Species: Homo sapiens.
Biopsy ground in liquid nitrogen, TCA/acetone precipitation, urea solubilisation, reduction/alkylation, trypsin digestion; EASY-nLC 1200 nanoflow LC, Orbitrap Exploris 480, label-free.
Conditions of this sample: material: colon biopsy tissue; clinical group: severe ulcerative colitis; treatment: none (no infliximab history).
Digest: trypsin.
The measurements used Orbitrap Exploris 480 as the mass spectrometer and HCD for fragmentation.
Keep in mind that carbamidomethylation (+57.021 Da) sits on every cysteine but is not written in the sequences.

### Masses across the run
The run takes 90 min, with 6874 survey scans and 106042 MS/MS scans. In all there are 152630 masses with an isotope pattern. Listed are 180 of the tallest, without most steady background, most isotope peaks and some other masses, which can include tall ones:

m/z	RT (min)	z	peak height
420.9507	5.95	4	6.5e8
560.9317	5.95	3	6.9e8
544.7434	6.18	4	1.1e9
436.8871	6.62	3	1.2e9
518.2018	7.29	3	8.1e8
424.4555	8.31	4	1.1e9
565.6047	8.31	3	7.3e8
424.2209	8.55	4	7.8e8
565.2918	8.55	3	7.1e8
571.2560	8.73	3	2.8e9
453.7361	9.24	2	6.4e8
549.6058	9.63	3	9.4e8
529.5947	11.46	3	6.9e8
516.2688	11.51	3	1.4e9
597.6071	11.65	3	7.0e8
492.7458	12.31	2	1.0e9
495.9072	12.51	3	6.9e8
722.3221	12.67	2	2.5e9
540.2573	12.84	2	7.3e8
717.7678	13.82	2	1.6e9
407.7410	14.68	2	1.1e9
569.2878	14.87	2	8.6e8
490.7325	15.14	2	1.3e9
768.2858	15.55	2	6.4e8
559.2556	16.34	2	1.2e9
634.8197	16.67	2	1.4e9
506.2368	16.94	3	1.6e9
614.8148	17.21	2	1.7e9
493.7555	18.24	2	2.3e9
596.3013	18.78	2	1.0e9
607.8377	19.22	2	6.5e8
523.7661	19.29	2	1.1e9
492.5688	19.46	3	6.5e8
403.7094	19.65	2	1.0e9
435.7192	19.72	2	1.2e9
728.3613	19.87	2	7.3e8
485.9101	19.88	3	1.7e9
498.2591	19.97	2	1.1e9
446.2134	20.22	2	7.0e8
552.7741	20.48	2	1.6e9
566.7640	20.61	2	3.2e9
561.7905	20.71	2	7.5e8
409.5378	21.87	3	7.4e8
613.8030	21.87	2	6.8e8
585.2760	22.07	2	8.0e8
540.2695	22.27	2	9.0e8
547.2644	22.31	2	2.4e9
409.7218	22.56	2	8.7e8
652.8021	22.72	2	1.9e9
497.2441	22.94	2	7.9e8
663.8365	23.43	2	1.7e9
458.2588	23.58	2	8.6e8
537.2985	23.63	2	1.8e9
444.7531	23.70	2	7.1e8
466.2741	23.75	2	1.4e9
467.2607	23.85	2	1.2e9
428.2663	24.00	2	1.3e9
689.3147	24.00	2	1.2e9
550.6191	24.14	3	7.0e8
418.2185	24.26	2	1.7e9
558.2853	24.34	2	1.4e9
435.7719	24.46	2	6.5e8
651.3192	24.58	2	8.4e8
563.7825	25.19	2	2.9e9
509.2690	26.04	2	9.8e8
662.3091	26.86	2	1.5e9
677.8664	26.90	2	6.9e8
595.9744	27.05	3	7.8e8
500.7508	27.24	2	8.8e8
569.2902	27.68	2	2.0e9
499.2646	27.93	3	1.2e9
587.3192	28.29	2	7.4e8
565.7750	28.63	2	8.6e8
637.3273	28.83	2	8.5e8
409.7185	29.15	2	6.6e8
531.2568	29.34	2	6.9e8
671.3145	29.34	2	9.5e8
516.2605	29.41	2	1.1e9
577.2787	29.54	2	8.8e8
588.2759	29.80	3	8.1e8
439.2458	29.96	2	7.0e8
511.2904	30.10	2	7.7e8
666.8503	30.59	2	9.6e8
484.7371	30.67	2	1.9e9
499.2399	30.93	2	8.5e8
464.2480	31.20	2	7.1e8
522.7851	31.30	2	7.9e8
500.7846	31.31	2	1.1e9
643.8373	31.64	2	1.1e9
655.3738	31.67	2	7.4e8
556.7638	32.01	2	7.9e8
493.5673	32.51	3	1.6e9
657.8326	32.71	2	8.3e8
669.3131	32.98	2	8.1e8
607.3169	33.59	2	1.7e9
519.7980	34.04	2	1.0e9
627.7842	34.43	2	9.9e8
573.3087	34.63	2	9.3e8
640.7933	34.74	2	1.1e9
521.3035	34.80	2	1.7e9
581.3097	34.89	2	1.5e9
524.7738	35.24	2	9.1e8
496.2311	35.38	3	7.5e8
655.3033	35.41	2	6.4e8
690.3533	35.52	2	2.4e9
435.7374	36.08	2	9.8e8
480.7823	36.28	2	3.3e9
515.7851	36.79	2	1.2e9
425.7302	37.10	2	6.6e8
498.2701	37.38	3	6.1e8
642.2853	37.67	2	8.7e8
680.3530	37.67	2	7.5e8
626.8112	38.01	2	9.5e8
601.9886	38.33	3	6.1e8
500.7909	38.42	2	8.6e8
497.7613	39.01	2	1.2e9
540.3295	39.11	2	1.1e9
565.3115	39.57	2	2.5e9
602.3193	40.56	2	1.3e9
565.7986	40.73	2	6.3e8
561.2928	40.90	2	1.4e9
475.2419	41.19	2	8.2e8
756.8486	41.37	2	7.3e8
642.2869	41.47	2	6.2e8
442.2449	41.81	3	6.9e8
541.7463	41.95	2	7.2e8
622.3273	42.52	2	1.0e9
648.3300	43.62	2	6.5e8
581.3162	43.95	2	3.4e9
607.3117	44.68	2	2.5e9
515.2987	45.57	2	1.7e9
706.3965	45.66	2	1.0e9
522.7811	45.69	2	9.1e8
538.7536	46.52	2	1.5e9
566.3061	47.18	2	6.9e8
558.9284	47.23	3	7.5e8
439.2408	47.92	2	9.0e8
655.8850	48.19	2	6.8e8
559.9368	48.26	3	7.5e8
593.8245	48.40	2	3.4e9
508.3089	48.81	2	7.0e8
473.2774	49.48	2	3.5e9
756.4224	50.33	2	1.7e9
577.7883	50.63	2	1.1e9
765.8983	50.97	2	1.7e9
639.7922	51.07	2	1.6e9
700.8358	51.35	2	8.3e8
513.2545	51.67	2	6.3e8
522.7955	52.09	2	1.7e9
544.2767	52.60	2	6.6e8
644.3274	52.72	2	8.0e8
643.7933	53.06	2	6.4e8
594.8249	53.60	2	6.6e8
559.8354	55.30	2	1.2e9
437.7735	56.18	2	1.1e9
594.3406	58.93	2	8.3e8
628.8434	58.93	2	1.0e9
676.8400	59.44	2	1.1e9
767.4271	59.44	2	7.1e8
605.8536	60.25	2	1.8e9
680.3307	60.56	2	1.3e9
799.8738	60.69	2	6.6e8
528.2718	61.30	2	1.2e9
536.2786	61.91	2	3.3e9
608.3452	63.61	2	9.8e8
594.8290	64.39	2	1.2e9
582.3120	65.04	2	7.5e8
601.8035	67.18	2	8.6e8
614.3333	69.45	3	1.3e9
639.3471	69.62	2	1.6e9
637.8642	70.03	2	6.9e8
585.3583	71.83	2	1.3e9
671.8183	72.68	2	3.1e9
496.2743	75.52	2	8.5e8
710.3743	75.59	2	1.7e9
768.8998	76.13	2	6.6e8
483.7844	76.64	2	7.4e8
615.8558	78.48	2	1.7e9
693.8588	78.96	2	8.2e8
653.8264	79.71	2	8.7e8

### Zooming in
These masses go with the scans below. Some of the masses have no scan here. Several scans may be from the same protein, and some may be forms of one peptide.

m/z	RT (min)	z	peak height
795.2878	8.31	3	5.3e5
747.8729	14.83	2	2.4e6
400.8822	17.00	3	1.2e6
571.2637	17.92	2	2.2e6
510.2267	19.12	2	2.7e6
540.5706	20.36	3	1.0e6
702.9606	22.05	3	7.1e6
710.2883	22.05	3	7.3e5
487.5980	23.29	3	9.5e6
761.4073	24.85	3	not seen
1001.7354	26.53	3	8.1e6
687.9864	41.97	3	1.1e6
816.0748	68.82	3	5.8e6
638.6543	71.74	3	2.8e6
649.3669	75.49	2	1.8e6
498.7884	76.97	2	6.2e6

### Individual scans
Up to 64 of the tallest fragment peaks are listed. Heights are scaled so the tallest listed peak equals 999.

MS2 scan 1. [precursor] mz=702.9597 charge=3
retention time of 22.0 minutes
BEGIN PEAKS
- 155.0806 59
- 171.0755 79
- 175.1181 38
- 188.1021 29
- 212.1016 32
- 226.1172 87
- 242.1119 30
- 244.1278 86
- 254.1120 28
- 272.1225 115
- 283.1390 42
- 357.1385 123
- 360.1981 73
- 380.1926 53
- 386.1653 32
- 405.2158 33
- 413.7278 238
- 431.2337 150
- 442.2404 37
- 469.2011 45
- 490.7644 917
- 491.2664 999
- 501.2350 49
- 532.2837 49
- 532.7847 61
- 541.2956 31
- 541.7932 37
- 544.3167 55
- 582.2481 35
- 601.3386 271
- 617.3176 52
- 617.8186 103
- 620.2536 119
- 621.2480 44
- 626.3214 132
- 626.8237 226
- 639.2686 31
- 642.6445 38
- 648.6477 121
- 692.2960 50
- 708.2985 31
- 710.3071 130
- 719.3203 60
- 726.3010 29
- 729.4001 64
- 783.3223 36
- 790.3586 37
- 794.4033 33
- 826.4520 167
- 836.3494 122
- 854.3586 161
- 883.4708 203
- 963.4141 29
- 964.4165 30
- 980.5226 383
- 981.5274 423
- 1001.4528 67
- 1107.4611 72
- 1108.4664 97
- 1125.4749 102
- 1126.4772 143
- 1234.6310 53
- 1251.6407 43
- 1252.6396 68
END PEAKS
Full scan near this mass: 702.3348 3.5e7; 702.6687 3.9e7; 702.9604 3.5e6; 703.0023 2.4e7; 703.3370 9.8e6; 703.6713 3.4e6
Annotated peaks: {"y1": 175.1181, "y9^2": 501.2350, "y5": 620.2536, "y6": 719.3203, "y7": 790.3586, "y9": 1001.4528}
Top hit: LCQCSDNIDPNAVGNCNR (0.90)
Source protein: Laminin subunit gamma-1 (LAMC1, P11047)

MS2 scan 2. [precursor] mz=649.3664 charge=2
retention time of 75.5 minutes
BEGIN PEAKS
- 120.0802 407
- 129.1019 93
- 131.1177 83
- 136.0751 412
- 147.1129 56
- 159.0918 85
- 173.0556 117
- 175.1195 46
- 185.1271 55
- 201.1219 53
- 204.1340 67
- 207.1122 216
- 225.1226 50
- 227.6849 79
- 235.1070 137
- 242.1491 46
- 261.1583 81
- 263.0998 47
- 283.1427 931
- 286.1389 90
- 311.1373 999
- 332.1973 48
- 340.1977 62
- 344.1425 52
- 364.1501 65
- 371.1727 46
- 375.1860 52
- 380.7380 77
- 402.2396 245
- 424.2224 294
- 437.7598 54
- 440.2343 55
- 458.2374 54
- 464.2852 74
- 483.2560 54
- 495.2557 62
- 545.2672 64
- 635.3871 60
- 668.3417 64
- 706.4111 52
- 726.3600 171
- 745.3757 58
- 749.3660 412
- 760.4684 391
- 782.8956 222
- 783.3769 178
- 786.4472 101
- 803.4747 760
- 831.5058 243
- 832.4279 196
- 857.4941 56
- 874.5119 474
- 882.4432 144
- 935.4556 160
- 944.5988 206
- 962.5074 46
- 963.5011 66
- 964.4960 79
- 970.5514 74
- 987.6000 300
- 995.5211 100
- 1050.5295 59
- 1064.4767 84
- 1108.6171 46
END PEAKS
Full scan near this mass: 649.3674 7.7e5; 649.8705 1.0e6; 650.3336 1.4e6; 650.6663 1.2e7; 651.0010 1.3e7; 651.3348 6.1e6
Annotated peaks: {"imm(F)": 120.0802, "y1-H2O": 129.1019, "imm(Y)": 136.0751, "y1": 147.1129, "int IA": 185.1271, "y2": 204.1340, "int FI": 261.1583, "a2": 283.1427, "b2": 311.1373, "int FIA": 332.1973, "int PAK(carb)": 340.1977, "y7^2": 402.2396, "b3": 424.2224, "y8^2": 437.7598, "y4": 464.2852, "b4": 495.2557, "y5": 635.3871, "y6": 706.4111, "y7-NH3": 786.4472, "y7": 803.4747, "y8-NH3": 857.4941, "y8": 874.5119, "b8-H2O": 963.5011, "b8-NH3": 964.4960, "y9": 987.6000}
Top hit: YFIAPAK(carb)FLGK (0.90)
Source protein: Laminin subunit gamma-1 (LAMC1, P11047)

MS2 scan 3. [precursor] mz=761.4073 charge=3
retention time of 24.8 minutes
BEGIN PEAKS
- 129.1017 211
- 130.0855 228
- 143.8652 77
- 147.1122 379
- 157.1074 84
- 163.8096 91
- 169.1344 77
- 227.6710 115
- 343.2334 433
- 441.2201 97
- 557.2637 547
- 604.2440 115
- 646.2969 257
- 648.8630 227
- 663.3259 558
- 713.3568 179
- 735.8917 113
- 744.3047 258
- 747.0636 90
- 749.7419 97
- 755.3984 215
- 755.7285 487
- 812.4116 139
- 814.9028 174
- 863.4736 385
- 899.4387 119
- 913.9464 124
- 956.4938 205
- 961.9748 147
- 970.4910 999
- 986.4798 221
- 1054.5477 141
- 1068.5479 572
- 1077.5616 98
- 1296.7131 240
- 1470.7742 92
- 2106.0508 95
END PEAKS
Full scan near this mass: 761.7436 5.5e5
Annotated peaks: {"y1-H2O": 129.1017, "y1-NH3": 130.0855, "y1": 147.1122, "y3": 343.2334, "b9-H2O^2": 441.2201, "b5": 557.2637, "y12^2": 648.8630, "b7": 713.3568, "y14^2": 735.8917, "prec-H2O^3": 755.3984, "prec-NH3^3": 755.7285, "b8": 812.4116, "b16^2": 814.9028, "y17^2": 863.4736, "b9": 899.4387, "b18^2": 913.9464, "b19-NH3^2": 961.9748, "b19^2": 970.4910, "b10": 986.4798, "y21-H2O^2": 1054.5477, "b21^2": 1068.5479, "y12": 1296.7131, "y14": 1470.7742}
Top hit: RPTSN(deam)GVVSSPNSTSRPTLPVK (0.90)
Source protein: SUZ RNA-binding domain-containing (SZRD1, Q7Z422)

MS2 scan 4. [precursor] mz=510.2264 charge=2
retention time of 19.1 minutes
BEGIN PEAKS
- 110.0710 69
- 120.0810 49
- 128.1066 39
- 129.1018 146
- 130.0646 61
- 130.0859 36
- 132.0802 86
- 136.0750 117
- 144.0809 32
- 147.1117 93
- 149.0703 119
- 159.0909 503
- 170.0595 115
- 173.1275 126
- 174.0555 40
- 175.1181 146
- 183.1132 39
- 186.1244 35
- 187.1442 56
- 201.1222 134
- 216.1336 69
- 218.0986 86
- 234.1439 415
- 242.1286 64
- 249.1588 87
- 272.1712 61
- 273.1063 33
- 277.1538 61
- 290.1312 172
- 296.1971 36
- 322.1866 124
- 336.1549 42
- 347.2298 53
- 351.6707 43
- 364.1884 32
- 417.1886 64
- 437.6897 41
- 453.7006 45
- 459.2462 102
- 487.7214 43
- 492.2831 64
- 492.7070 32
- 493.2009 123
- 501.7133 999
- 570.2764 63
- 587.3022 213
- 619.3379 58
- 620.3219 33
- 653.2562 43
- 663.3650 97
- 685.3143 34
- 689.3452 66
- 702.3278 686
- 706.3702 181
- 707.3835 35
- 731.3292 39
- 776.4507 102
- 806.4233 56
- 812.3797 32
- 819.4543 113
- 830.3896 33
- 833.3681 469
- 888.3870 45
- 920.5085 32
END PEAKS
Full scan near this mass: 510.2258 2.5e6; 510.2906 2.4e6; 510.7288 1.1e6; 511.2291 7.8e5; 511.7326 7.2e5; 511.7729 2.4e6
Annotated peaks: {"imm(H)": 110.0710, "imm(F)": 120.0810, "imm(W)": 159.0909, "y1": 175.1181, "a2": 290.1312, "y2": 322.1866, "y5^2": 351.6707, "y6^2": 417.1886, "y3": 459.2462, "prec-NH3^2": 501.7133, "y4-NH3": 570.2764, "y4": 587.3022, "y5": 702.3278, "y6": 833.3681}
Top hit: WMDQHFR (0.99)
Source protein: Glucose-6-phosphate isomerase (GPI, P06744)

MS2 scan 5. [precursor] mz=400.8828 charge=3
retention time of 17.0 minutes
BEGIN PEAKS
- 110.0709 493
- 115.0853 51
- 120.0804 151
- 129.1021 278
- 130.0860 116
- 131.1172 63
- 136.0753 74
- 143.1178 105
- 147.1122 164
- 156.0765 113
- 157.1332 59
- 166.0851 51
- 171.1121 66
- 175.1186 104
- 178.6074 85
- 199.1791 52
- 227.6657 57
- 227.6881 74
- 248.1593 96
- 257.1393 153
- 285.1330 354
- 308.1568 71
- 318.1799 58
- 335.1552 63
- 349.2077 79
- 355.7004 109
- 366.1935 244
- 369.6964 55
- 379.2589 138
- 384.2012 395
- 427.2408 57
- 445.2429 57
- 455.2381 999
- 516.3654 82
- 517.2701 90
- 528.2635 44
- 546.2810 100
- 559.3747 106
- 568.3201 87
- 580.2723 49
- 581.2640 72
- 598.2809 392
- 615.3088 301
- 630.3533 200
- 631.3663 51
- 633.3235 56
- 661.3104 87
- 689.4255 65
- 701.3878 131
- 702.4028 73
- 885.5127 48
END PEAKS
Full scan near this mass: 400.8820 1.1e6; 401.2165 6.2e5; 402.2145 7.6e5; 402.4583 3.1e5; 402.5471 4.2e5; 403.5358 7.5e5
Annotated peaks: {"imm(H)": 110.0709, "imm(F)": 120.0804, "y1-H2O": 129.1021, "y1-NH3": 130.0860, "int VA-CO": 143.1178, "y1": 147.1122, "int VA": 171.1121, "y2": 248.1593, "a2": 257.1393, "b2": 285.1330, "y6-H2O^2": 308.1568, "int FVA": 318.1799, "y3": 349.2077, "b3-H2O": 366.1935, "b7^2": 369.6964, "b3": 384.2012, "a4": 427.2408, "y4-H2O": 445.2429, "b4": 455.2381, "y5": 546.2810, "b5": 568.3201, "y6-H2O": 615.3088, "y6": 633.3235}
Top hit: HFVALST(-h2o)NTTK (0.65); else HFVALS(-h2o)TNTTK (0.10); else HFVALSTNT(-h2o)TK (0.10)
The site of the modification is ambiguous.
Source protein: Glucose-6-phosphate isomerase (GPI, P06744)

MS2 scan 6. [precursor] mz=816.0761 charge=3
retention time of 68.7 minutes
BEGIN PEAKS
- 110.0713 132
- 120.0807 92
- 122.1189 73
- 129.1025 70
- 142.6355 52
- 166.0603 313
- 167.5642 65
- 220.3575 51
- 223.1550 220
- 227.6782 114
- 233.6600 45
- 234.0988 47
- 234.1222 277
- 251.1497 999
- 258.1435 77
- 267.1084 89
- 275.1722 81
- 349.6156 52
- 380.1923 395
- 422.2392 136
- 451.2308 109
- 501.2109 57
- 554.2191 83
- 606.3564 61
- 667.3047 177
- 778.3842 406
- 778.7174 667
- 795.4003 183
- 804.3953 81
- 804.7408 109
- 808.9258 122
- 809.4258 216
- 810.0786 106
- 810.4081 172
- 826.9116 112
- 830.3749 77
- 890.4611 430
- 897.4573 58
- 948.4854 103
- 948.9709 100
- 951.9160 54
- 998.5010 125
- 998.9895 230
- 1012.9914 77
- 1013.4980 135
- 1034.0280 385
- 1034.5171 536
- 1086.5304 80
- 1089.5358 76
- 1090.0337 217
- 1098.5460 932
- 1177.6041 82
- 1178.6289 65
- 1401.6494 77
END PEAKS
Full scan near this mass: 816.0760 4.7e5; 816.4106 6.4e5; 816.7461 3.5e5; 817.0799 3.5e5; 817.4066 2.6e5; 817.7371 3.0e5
Annotated peaks: {"imm(H)": 110.0713, "imm(F)": 120.0807, "y1-H2O": 129.1025, "a2": 223.1550, "b2": 251.1497, "y2-NH3": 258.1435, "int HE": 267.1084, "y2": 275.1722, "b3": 380.1923, "y3": 422.2392, "b4": 451.2308, "b6": 667.3047, "y6-NH3": 778.3842, "y6": 795.4003, "y13^2": 808.9258, "y13^2+i": 809.4258, "prec-H2O^3": 810.0786, "prec-NH3^3": 810.4081, "b7": 830.3749, "y14^2": 890.4611, "b16^2": 948.4854, "y16^2": 998.5010, "b17^2": 1012.9914, "b17^2+i": 1013.4980, "y17^2": 1034.0280, "b18^2": 1086.5304, "y18-H2O^2": 1089.5358, "y18-NH3^2": 1090.0337, "y18^2": 1098.5460, "y10": 1177.6041}
Top hit: LHEATDYPWRPALTPFEFQK (0.99)
Source protein: Laminin subunit gamma-1 (LAMC1, P11047)

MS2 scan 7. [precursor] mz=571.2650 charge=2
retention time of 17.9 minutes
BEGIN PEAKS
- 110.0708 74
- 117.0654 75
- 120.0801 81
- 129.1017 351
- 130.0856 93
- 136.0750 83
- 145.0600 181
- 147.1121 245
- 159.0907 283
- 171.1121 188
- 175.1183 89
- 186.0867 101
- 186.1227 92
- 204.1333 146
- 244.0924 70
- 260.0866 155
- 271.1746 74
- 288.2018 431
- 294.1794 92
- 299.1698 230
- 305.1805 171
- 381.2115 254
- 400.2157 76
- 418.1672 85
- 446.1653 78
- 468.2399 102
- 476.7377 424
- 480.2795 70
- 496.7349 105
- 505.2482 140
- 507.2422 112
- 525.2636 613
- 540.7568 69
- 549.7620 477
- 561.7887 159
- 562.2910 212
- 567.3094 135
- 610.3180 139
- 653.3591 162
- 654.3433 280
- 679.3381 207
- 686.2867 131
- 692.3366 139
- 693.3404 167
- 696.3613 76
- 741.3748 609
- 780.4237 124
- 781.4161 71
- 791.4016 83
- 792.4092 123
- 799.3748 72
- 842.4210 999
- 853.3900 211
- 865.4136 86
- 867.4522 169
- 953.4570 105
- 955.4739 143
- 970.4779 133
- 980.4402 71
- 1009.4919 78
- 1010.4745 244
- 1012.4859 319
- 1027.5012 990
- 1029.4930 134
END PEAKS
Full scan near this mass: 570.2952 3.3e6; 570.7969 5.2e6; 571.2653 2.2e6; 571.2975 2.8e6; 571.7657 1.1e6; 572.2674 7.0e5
Annotated peaks: {"a2": 117.0654, "y1-H2O": 129.1017, "y1-NH3": 130.0856, "imm(Y)": 136.0750, "b2": 145.0600, "y1": 147.1121, "imm(W)": 159.0907, "y2-H2O": 186.1227, "y2": 204.1333, "b3": 260.0866, "y3": 305.1805, "a4": 418.1672, "b4": 446.1653, "y4": 468.2399, "y5": 525.2636, "y6-NH3": 679.3381, "y6": 696.3613, "y7-NH3": 865.4136, "y8-NH3": 980.4402}
Top hit: SGDWK(carb)GYTGK (0.90)
Source protein: Glucose-6-phosphate isomerase (GPI, P06744)

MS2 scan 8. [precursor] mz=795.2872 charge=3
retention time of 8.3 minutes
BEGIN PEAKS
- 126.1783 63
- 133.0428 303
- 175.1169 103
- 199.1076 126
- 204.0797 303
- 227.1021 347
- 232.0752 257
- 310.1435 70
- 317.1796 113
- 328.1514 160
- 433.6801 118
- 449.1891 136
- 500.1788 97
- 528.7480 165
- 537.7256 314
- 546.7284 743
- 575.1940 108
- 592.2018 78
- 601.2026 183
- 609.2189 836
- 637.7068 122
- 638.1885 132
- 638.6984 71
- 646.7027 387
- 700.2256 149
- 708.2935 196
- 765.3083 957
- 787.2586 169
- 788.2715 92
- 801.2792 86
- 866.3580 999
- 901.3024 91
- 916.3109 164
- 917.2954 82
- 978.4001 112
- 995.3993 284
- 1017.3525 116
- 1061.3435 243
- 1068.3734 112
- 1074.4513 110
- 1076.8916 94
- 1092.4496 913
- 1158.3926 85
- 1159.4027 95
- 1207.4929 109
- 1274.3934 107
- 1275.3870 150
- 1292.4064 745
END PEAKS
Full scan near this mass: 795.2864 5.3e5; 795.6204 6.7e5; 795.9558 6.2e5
Annotated peaks: {"a1": 133.0428, "y1": 175.1169, "int PE-CO": 199.1076, "a2": 204.0797, "int PE": 227.1021, "b2": 232.0752, "int PET": 328.1514, "y7^2": 433.6801, "y3": 449.1891, "b9-H2O^2": 500.1788, "y9-H2O^2": 537.7256, "y9^2": 546.7284, "y4-NH3": 592.2018, "y4": 609.2189, "b11-H2O^2": 637.7068, "b11-NH3^2": 638.1885, "b11^2": 646.7027, "b6": 700.2256, "y5": 708.2935, "y6": 765.3083, "b7": 787.2586, "b14-H2O^2": 801.2792, "y7": 866.3580, "b8": 916.3109, "y8": 995.3993, "b9": 1017.3525, "y18-NH3^2": 1068.3734, "y9-H2O": 1074.4513, "y18^2": 1076.8916, "y9": 1092.4496, "y10": 1207.4929, "b11-H2O": 1274.3934, "b11-NH3": 1275.3870, "b11": 1292.4064}
Top hit: CACNGHSETCDPETGVCNCR (0.99)
Source protein: Laminin subunit gamma-1 (LAMC1, P11047)

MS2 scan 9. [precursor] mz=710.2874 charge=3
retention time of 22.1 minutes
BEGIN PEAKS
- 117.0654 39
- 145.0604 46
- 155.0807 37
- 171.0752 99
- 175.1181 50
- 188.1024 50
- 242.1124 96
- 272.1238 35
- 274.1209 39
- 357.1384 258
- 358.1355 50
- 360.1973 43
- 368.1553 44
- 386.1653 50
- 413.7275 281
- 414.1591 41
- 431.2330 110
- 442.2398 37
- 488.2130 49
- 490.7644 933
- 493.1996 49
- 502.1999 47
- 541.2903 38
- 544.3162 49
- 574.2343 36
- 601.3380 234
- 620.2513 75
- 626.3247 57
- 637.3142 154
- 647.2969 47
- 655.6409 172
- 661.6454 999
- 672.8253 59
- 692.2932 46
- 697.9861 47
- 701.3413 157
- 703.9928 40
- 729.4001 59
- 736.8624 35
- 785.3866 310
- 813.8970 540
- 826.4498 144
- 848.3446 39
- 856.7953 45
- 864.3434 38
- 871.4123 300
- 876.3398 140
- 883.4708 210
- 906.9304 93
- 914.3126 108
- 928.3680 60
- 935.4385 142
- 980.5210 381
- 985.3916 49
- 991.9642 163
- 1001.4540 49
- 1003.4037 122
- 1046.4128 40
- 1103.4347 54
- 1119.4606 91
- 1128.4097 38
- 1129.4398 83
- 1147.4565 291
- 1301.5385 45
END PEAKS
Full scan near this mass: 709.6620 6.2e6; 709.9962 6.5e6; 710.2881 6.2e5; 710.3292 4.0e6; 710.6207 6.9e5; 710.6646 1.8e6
Annotated peaks: {"y1": 175.1181, "b2": 274.1209, "y5": 620.2513, "y15^2": 864.3434, "y16^2": 928.3680, "y9": 1001.4540, "b9": 1128.4097}
Top hit: LCQCSDNIDPNAVGNCNR with a sodium ion in place of a proton (+21.982 Da); the site is not settled (0.30)
Source protein: Laminin subunit gamma-1 (LAMC1, P11047), if the peptide is right

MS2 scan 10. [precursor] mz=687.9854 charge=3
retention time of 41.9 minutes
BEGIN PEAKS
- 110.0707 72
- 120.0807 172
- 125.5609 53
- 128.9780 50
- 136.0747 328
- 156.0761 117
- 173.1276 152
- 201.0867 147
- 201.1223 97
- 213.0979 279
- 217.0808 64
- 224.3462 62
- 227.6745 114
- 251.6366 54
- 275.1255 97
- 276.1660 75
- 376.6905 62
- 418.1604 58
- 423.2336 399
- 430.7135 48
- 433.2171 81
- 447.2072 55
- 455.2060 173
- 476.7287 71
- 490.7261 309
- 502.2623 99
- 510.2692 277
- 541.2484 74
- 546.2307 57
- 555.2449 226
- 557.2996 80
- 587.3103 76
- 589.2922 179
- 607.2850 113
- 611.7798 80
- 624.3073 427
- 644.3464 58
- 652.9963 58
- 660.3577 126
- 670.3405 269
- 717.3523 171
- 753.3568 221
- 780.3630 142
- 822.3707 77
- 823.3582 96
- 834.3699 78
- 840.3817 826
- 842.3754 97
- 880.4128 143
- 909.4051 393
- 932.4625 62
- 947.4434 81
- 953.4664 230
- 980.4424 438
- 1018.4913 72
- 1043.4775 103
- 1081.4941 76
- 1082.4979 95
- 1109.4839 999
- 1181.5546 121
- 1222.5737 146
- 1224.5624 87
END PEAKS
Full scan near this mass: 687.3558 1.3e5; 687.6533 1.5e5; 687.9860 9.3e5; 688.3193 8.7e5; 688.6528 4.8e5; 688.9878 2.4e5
Annotated peaks: {"imm(H)": 110.0707, "imm(F)": 120.0807, "imm(Y)": 136.0747, "y1": 156.0761, "int LS-CO": 173.1276, "int EA": 201.0867, "int LS": 201.1223, "y2": 213.0979, "int SE": 217.0808, "y4": 423.2336, "b3": 433.2171, "b7^2": 455.2060, "b8^2": 490.7261, "y5": 510.2692, "b9^2": 555.2449, "y6-NH3": 607.2850, "y6": 624.3073, "y7": 753.3568, "b6": 780.3630, "y8-H2O": 822.3707, "y8-NH3": 823.3582, "y8": 840.3817, "b7": 909.4051, "y9": 953.4664, "b8": 980.4424, "a9": 1081.4941, "y10": 1082.4979, "b9": 1109.4839, "b10": 1222.5737}
Top hit: FERPSYEAELSENSPIGH (0.99)
Source protein: Protocadherin-1 (PCDH1, Q08174)

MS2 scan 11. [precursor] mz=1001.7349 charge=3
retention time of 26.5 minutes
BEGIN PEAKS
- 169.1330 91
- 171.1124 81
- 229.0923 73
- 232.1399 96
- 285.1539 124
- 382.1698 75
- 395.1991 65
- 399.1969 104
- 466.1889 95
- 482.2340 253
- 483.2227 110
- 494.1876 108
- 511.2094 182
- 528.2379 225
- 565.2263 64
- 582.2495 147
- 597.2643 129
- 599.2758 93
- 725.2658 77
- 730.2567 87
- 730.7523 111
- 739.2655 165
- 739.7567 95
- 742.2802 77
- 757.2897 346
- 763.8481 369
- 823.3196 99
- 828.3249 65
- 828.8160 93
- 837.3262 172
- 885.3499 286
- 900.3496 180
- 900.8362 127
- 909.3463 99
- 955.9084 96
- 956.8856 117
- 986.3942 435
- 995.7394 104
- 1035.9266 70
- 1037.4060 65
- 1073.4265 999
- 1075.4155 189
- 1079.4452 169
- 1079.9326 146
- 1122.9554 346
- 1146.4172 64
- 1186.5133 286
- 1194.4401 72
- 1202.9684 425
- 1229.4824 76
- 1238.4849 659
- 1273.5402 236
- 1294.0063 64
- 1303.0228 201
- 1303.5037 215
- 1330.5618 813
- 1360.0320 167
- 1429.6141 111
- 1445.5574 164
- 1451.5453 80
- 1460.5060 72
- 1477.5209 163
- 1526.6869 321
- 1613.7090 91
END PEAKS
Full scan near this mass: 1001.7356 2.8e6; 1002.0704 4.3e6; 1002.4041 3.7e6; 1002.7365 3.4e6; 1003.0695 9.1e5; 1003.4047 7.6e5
Annotated peaks: {"b2": 171.1124, "int NN": 229.0923, "y2": 232.1399, "b3": 285.1539, "b4-NH3": 382.1698, "y3": 395.1991, "b4": 399.1969, "y4": 482.2340, "b5-NH3": 511.2094, "b5": 528.2379, "b6-NH3": 582.2495, "y5": 597.2643, "b6": 599.2758, "b13-H2O^2": 730.2567, "b13-NH3^2": 730.7523, "b13^2": 739.2655, "b7-NH3": 742.2802, "y6": 757.2897, "y14^2": 763.8481, "b8-H2O": 828.3249, "b15-NH3^2": 828.8160, "b15^2": 837.3262, "y7": 885.3499, "b17-H2O^2": 900.3496, "b17-NH3^2": 900.8362, "b17^2": 909.3463, "y17^2": 955.9084, "b18-H2O^2": 956.8856, "y8": 986.3942, "prec-H2O^3": 995.7394, "y18^2": 1035.9266, "y9": 1073.4265, "y19^2": 1079.4452, "y20^2": 1122.9554, "y10": 1186.5133, "y21-NH3^2": 1194.4401, "y21^2": 1202.9684, "y22-H2O^2": 1229.4824, "y22^2": 1238.4849, "y11": 1273.5402, "y23-H2O^2": 1294.0063, "y23^2": 1303.0228, "y12": 1330.5618, "y24^2": 1360.0320, "y13": 1429.6141, "y26^2": 1445.5574, "b13-NH3": 1460.5060, "b13": 1477.5209, "y14": 1526.6869, "y15": 1613.7090}
Top hit: LGNNEACSSCHCSPVGSLSTQCDSYGR (0.99)
Source protein: Laminin subunit gamma-1 (LAMC1, P11047)

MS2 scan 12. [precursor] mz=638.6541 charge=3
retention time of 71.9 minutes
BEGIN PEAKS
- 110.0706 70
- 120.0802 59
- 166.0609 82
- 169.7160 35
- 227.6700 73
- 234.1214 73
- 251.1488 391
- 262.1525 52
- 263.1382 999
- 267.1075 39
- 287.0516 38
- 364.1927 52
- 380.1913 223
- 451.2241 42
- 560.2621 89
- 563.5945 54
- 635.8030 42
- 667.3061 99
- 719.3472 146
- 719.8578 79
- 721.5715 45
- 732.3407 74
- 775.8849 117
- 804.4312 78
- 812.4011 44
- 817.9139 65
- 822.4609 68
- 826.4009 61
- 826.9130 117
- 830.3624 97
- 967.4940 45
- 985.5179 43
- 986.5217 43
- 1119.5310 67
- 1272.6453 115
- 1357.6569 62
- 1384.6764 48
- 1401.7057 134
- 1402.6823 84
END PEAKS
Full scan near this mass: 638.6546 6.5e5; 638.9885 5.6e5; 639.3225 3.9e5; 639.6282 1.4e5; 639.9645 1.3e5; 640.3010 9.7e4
Against scan 6, the neutral mass is about 532.27 Da lighter. Shared peaks include that scan's b2, b3, b4, b6 and b7. Shifted by that mass: that scan's y6 to 263.1382 (y2 here).
Annotated peaks: {"imm(H)": 110.0706, "imm(F)": 120.0802, "b2": 251.1488, "y2": 263.1382, "int HE": 267.1075, "b3": 380.1913, "b4": 451.2241, "b6": 667.3061, "b12^2": 719.3472, "b13^2": 775.8849, "b14^2": 826.4009, "b7": 830.3624}
Top hit: LHEATDYPWRPALTPF (0.99)
Source protein: Laminin subunit gamma-1 (LAMC1, P11047)

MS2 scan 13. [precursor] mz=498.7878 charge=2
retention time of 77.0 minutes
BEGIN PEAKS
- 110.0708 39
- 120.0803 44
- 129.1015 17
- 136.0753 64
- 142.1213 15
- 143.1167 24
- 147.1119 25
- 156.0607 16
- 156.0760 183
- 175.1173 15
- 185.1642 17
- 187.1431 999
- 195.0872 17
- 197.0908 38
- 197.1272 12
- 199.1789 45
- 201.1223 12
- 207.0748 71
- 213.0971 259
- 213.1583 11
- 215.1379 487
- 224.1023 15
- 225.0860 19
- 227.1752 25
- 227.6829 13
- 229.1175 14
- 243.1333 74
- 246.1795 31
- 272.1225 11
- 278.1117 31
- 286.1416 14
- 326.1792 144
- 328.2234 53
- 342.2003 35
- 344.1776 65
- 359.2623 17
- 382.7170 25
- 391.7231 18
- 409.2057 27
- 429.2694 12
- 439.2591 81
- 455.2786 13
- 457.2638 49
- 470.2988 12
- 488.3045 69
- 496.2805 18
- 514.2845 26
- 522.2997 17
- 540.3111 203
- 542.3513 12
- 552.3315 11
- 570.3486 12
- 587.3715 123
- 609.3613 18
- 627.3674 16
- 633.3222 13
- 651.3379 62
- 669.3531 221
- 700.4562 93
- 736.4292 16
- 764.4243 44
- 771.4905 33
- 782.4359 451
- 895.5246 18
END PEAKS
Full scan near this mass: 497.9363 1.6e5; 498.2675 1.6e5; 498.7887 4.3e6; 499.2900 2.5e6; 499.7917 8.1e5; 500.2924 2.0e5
Annotated peaks: {"imm(H)": 110.0708, "y1": 156.0760, "a2": 187.1431, "y2-H2O": 195.0872, "b2-H2O": 197.1272, "int LL-CO": 199.1789, "y2": 213.0971, "b2": 215.1379, "int LL": 227.1752, "int LE": 243.1333, "y3": 326.1792, "b3": 328.2234, "int LET": 344.1776, "y7-H2O^2": 382.7170, "y7^2": 391.7231, "a4": 429.2694, "y4": 439.2591, "b4": 457.2638, "y5-H2O": 522.2997, "y5": 540.3111, "y6-H2O": 651.3379, "y6": 669.3531, "y7-H2O": 764.4243, "y7": 782.4359, "y8": 895.5246}
Top hit: TLLETLLGH (0.99)
Source protein: Protocadherin-1 (PCDH1, Q08174)

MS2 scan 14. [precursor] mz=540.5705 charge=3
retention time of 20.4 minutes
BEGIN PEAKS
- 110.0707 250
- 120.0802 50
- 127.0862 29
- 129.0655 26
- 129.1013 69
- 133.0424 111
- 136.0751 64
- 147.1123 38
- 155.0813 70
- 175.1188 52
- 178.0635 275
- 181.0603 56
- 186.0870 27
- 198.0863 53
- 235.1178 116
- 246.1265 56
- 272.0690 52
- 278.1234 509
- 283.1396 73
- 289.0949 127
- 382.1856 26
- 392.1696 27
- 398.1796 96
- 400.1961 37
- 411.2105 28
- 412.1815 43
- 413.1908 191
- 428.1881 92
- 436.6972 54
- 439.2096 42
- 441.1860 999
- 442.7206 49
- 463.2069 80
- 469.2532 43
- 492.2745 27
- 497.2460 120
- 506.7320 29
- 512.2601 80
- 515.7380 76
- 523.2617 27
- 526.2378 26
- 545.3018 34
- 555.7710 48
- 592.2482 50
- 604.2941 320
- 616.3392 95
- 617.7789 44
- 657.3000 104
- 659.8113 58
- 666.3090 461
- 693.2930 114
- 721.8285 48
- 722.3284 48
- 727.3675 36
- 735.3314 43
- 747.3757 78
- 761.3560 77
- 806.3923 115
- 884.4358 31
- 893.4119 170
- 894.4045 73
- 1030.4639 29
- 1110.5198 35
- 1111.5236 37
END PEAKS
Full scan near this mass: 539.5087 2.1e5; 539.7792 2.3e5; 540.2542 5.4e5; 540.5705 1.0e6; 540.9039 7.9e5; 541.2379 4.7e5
Annotated peaks: {"imm(H)": 110.0707, "imm(F)": 120.0802, "a1": 133.0424, "y1": 175.1188, "b2-NH3": 272.0690, "int QPG": 283.1396, "b2": 289.0949, "y3": 392.1696, "int PGFH": 439.2096, "y4": 463.2069, "y9-H2O^2": 506.7320, "y9^2": 515.7380, "int PGFHS": 526.2378, "y5": 592.2482, "y11^2": 617.7789, "y12-H2O^2": 657.3000, "y12^2": 666.3090, "y6": 693.2930, "y13-NH3^2": 721.8285, "y13-NH3^2+i": 722.3284, "y8": 893.4119, "y9": 1030.4639}
Top hit: CQPGFHSLTEAGCR (0.99)
Source protein: Laminin subunit gamma-1 (LAMC1, P11047)

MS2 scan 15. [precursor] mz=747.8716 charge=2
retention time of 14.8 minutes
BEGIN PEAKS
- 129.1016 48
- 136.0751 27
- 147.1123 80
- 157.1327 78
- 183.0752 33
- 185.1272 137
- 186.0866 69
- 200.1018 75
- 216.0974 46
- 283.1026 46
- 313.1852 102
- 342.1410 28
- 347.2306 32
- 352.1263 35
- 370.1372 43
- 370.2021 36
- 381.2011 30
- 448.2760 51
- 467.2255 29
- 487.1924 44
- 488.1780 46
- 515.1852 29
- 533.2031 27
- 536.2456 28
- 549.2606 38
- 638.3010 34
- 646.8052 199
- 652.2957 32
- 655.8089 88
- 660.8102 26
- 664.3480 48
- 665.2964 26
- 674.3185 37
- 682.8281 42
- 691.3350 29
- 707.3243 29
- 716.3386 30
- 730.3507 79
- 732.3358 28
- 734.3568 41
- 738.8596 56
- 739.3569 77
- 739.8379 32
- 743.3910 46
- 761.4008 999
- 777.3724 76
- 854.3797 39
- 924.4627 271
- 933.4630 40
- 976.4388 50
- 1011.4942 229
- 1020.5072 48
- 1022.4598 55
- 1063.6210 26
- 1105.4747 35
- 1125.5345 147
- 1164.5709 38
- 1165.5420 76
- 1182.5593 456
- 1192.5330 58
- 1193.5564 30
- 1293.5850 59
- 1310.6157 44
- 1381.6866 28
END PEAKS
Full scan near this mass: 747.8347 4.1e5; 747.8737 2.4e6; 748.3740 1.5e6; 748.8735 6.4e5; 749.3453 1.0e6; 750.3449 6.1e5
Annotated peaks: {"y1-H2O": 129.1016, "imm(Y)": 136.0751, "y1": 147.1123, "a2": 157.1327, "b2": 185.1272, "int QG": 186.0866, "int AQ": 200.1018, "b3": 313.1852, "y3": 347.2306, "b4": 370.2021, "y7^2": 381.2011, "y4": 448.2760, "b5-NH3": 467.2255, "y12-H2O^2": 646.8052, "y12^2": 655.8089, "y6": 664.3480, "y13^2": 691.3350, "b7-H2O": 716.3386, "prec-H2O^2": 738.8596, "prec-NH3^2": 739.3569, "y7-H2O": 743.3910, "y7": 761.4008, "y8": 924.4627, "y9": 1011.4942, "y10": 1125.5345, "y11-NH3": 1165.5420, "y11": 1182.5593, "y12-NH3": 1293.5850, "y12": 1310.6157}
Top hit: IAQGNSYPSETTVK (0.99)
Source protein: Laminin subunit gamma-1 (LAMC1, P11047)

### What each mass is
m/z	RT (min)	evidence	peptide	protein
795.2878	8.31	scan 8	CACNGHSETCDPETGVCNCR	LAMC1
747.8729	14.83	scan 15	IAQGNSYPSETTVK	LAMC1
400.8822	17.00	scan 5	HFVALST(-h2o)NTTK (site uncertain)	GPI
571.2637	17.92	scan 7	SGDWK(carb)GYTGK	GPI
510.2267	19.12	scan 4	WMDQHFR	GPI
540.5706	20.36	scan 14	CQPGFHSLTEAGCR	LAMC1
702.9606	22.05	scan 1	LCQCSDNIDPNAVGNCNR	LAMC1
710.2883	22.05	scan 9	LCQCSDNIDPNAVGNCNR with a sodium ion in place of a proton (+21.982 Da); the site is not settled (only a guess)	LAMC1, if the peptide is right
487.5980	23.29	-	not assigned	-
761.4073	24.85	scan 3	RPTSN(deam)GVVSSPNSTSRPTLPVK	SZRD1
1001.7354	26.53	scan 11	LGNNEACSSCHCSPVGSLSTQCDSYGR	LAMC1
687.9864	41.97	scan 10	FERPSYEAELSENSPIGH	PCDH1
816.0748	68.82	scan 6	LHEATDYPWRPALTPFEFQK	LAMC1
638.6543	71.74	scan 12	LHEATDYPWRPALTPF	LAMC1
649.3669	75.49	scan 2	YFIAPAK(carb)FLGK	LAMC1
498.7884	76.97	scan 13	TLLETLLGH	PCDH1

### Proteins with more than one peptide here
- Scans 1, 2, 6, 8, 11, 12, 14 and 15: 8 peptides of Laminin subunit gamma-1 (LAMC1, P11047). These scans cover residues 389-415, 430-443, 558-568, 609-622, 627-646, 724-743 and 827-844 of its 1609 residues. Scan 9 may belong here too.
- Scans 4, 5 and 7: 3 peptides of Glucose-6-phosphate isomerase (GPI, P06744). These scans cover residues 138-147, 242-252 and 302-308 of its 558 residues.
- Scans 10 and 13: 2 peptides of Protocadherin-1 (PCDH1, Q08174). These scans cover residues 280-297 and 820-828 of its 1060 residues.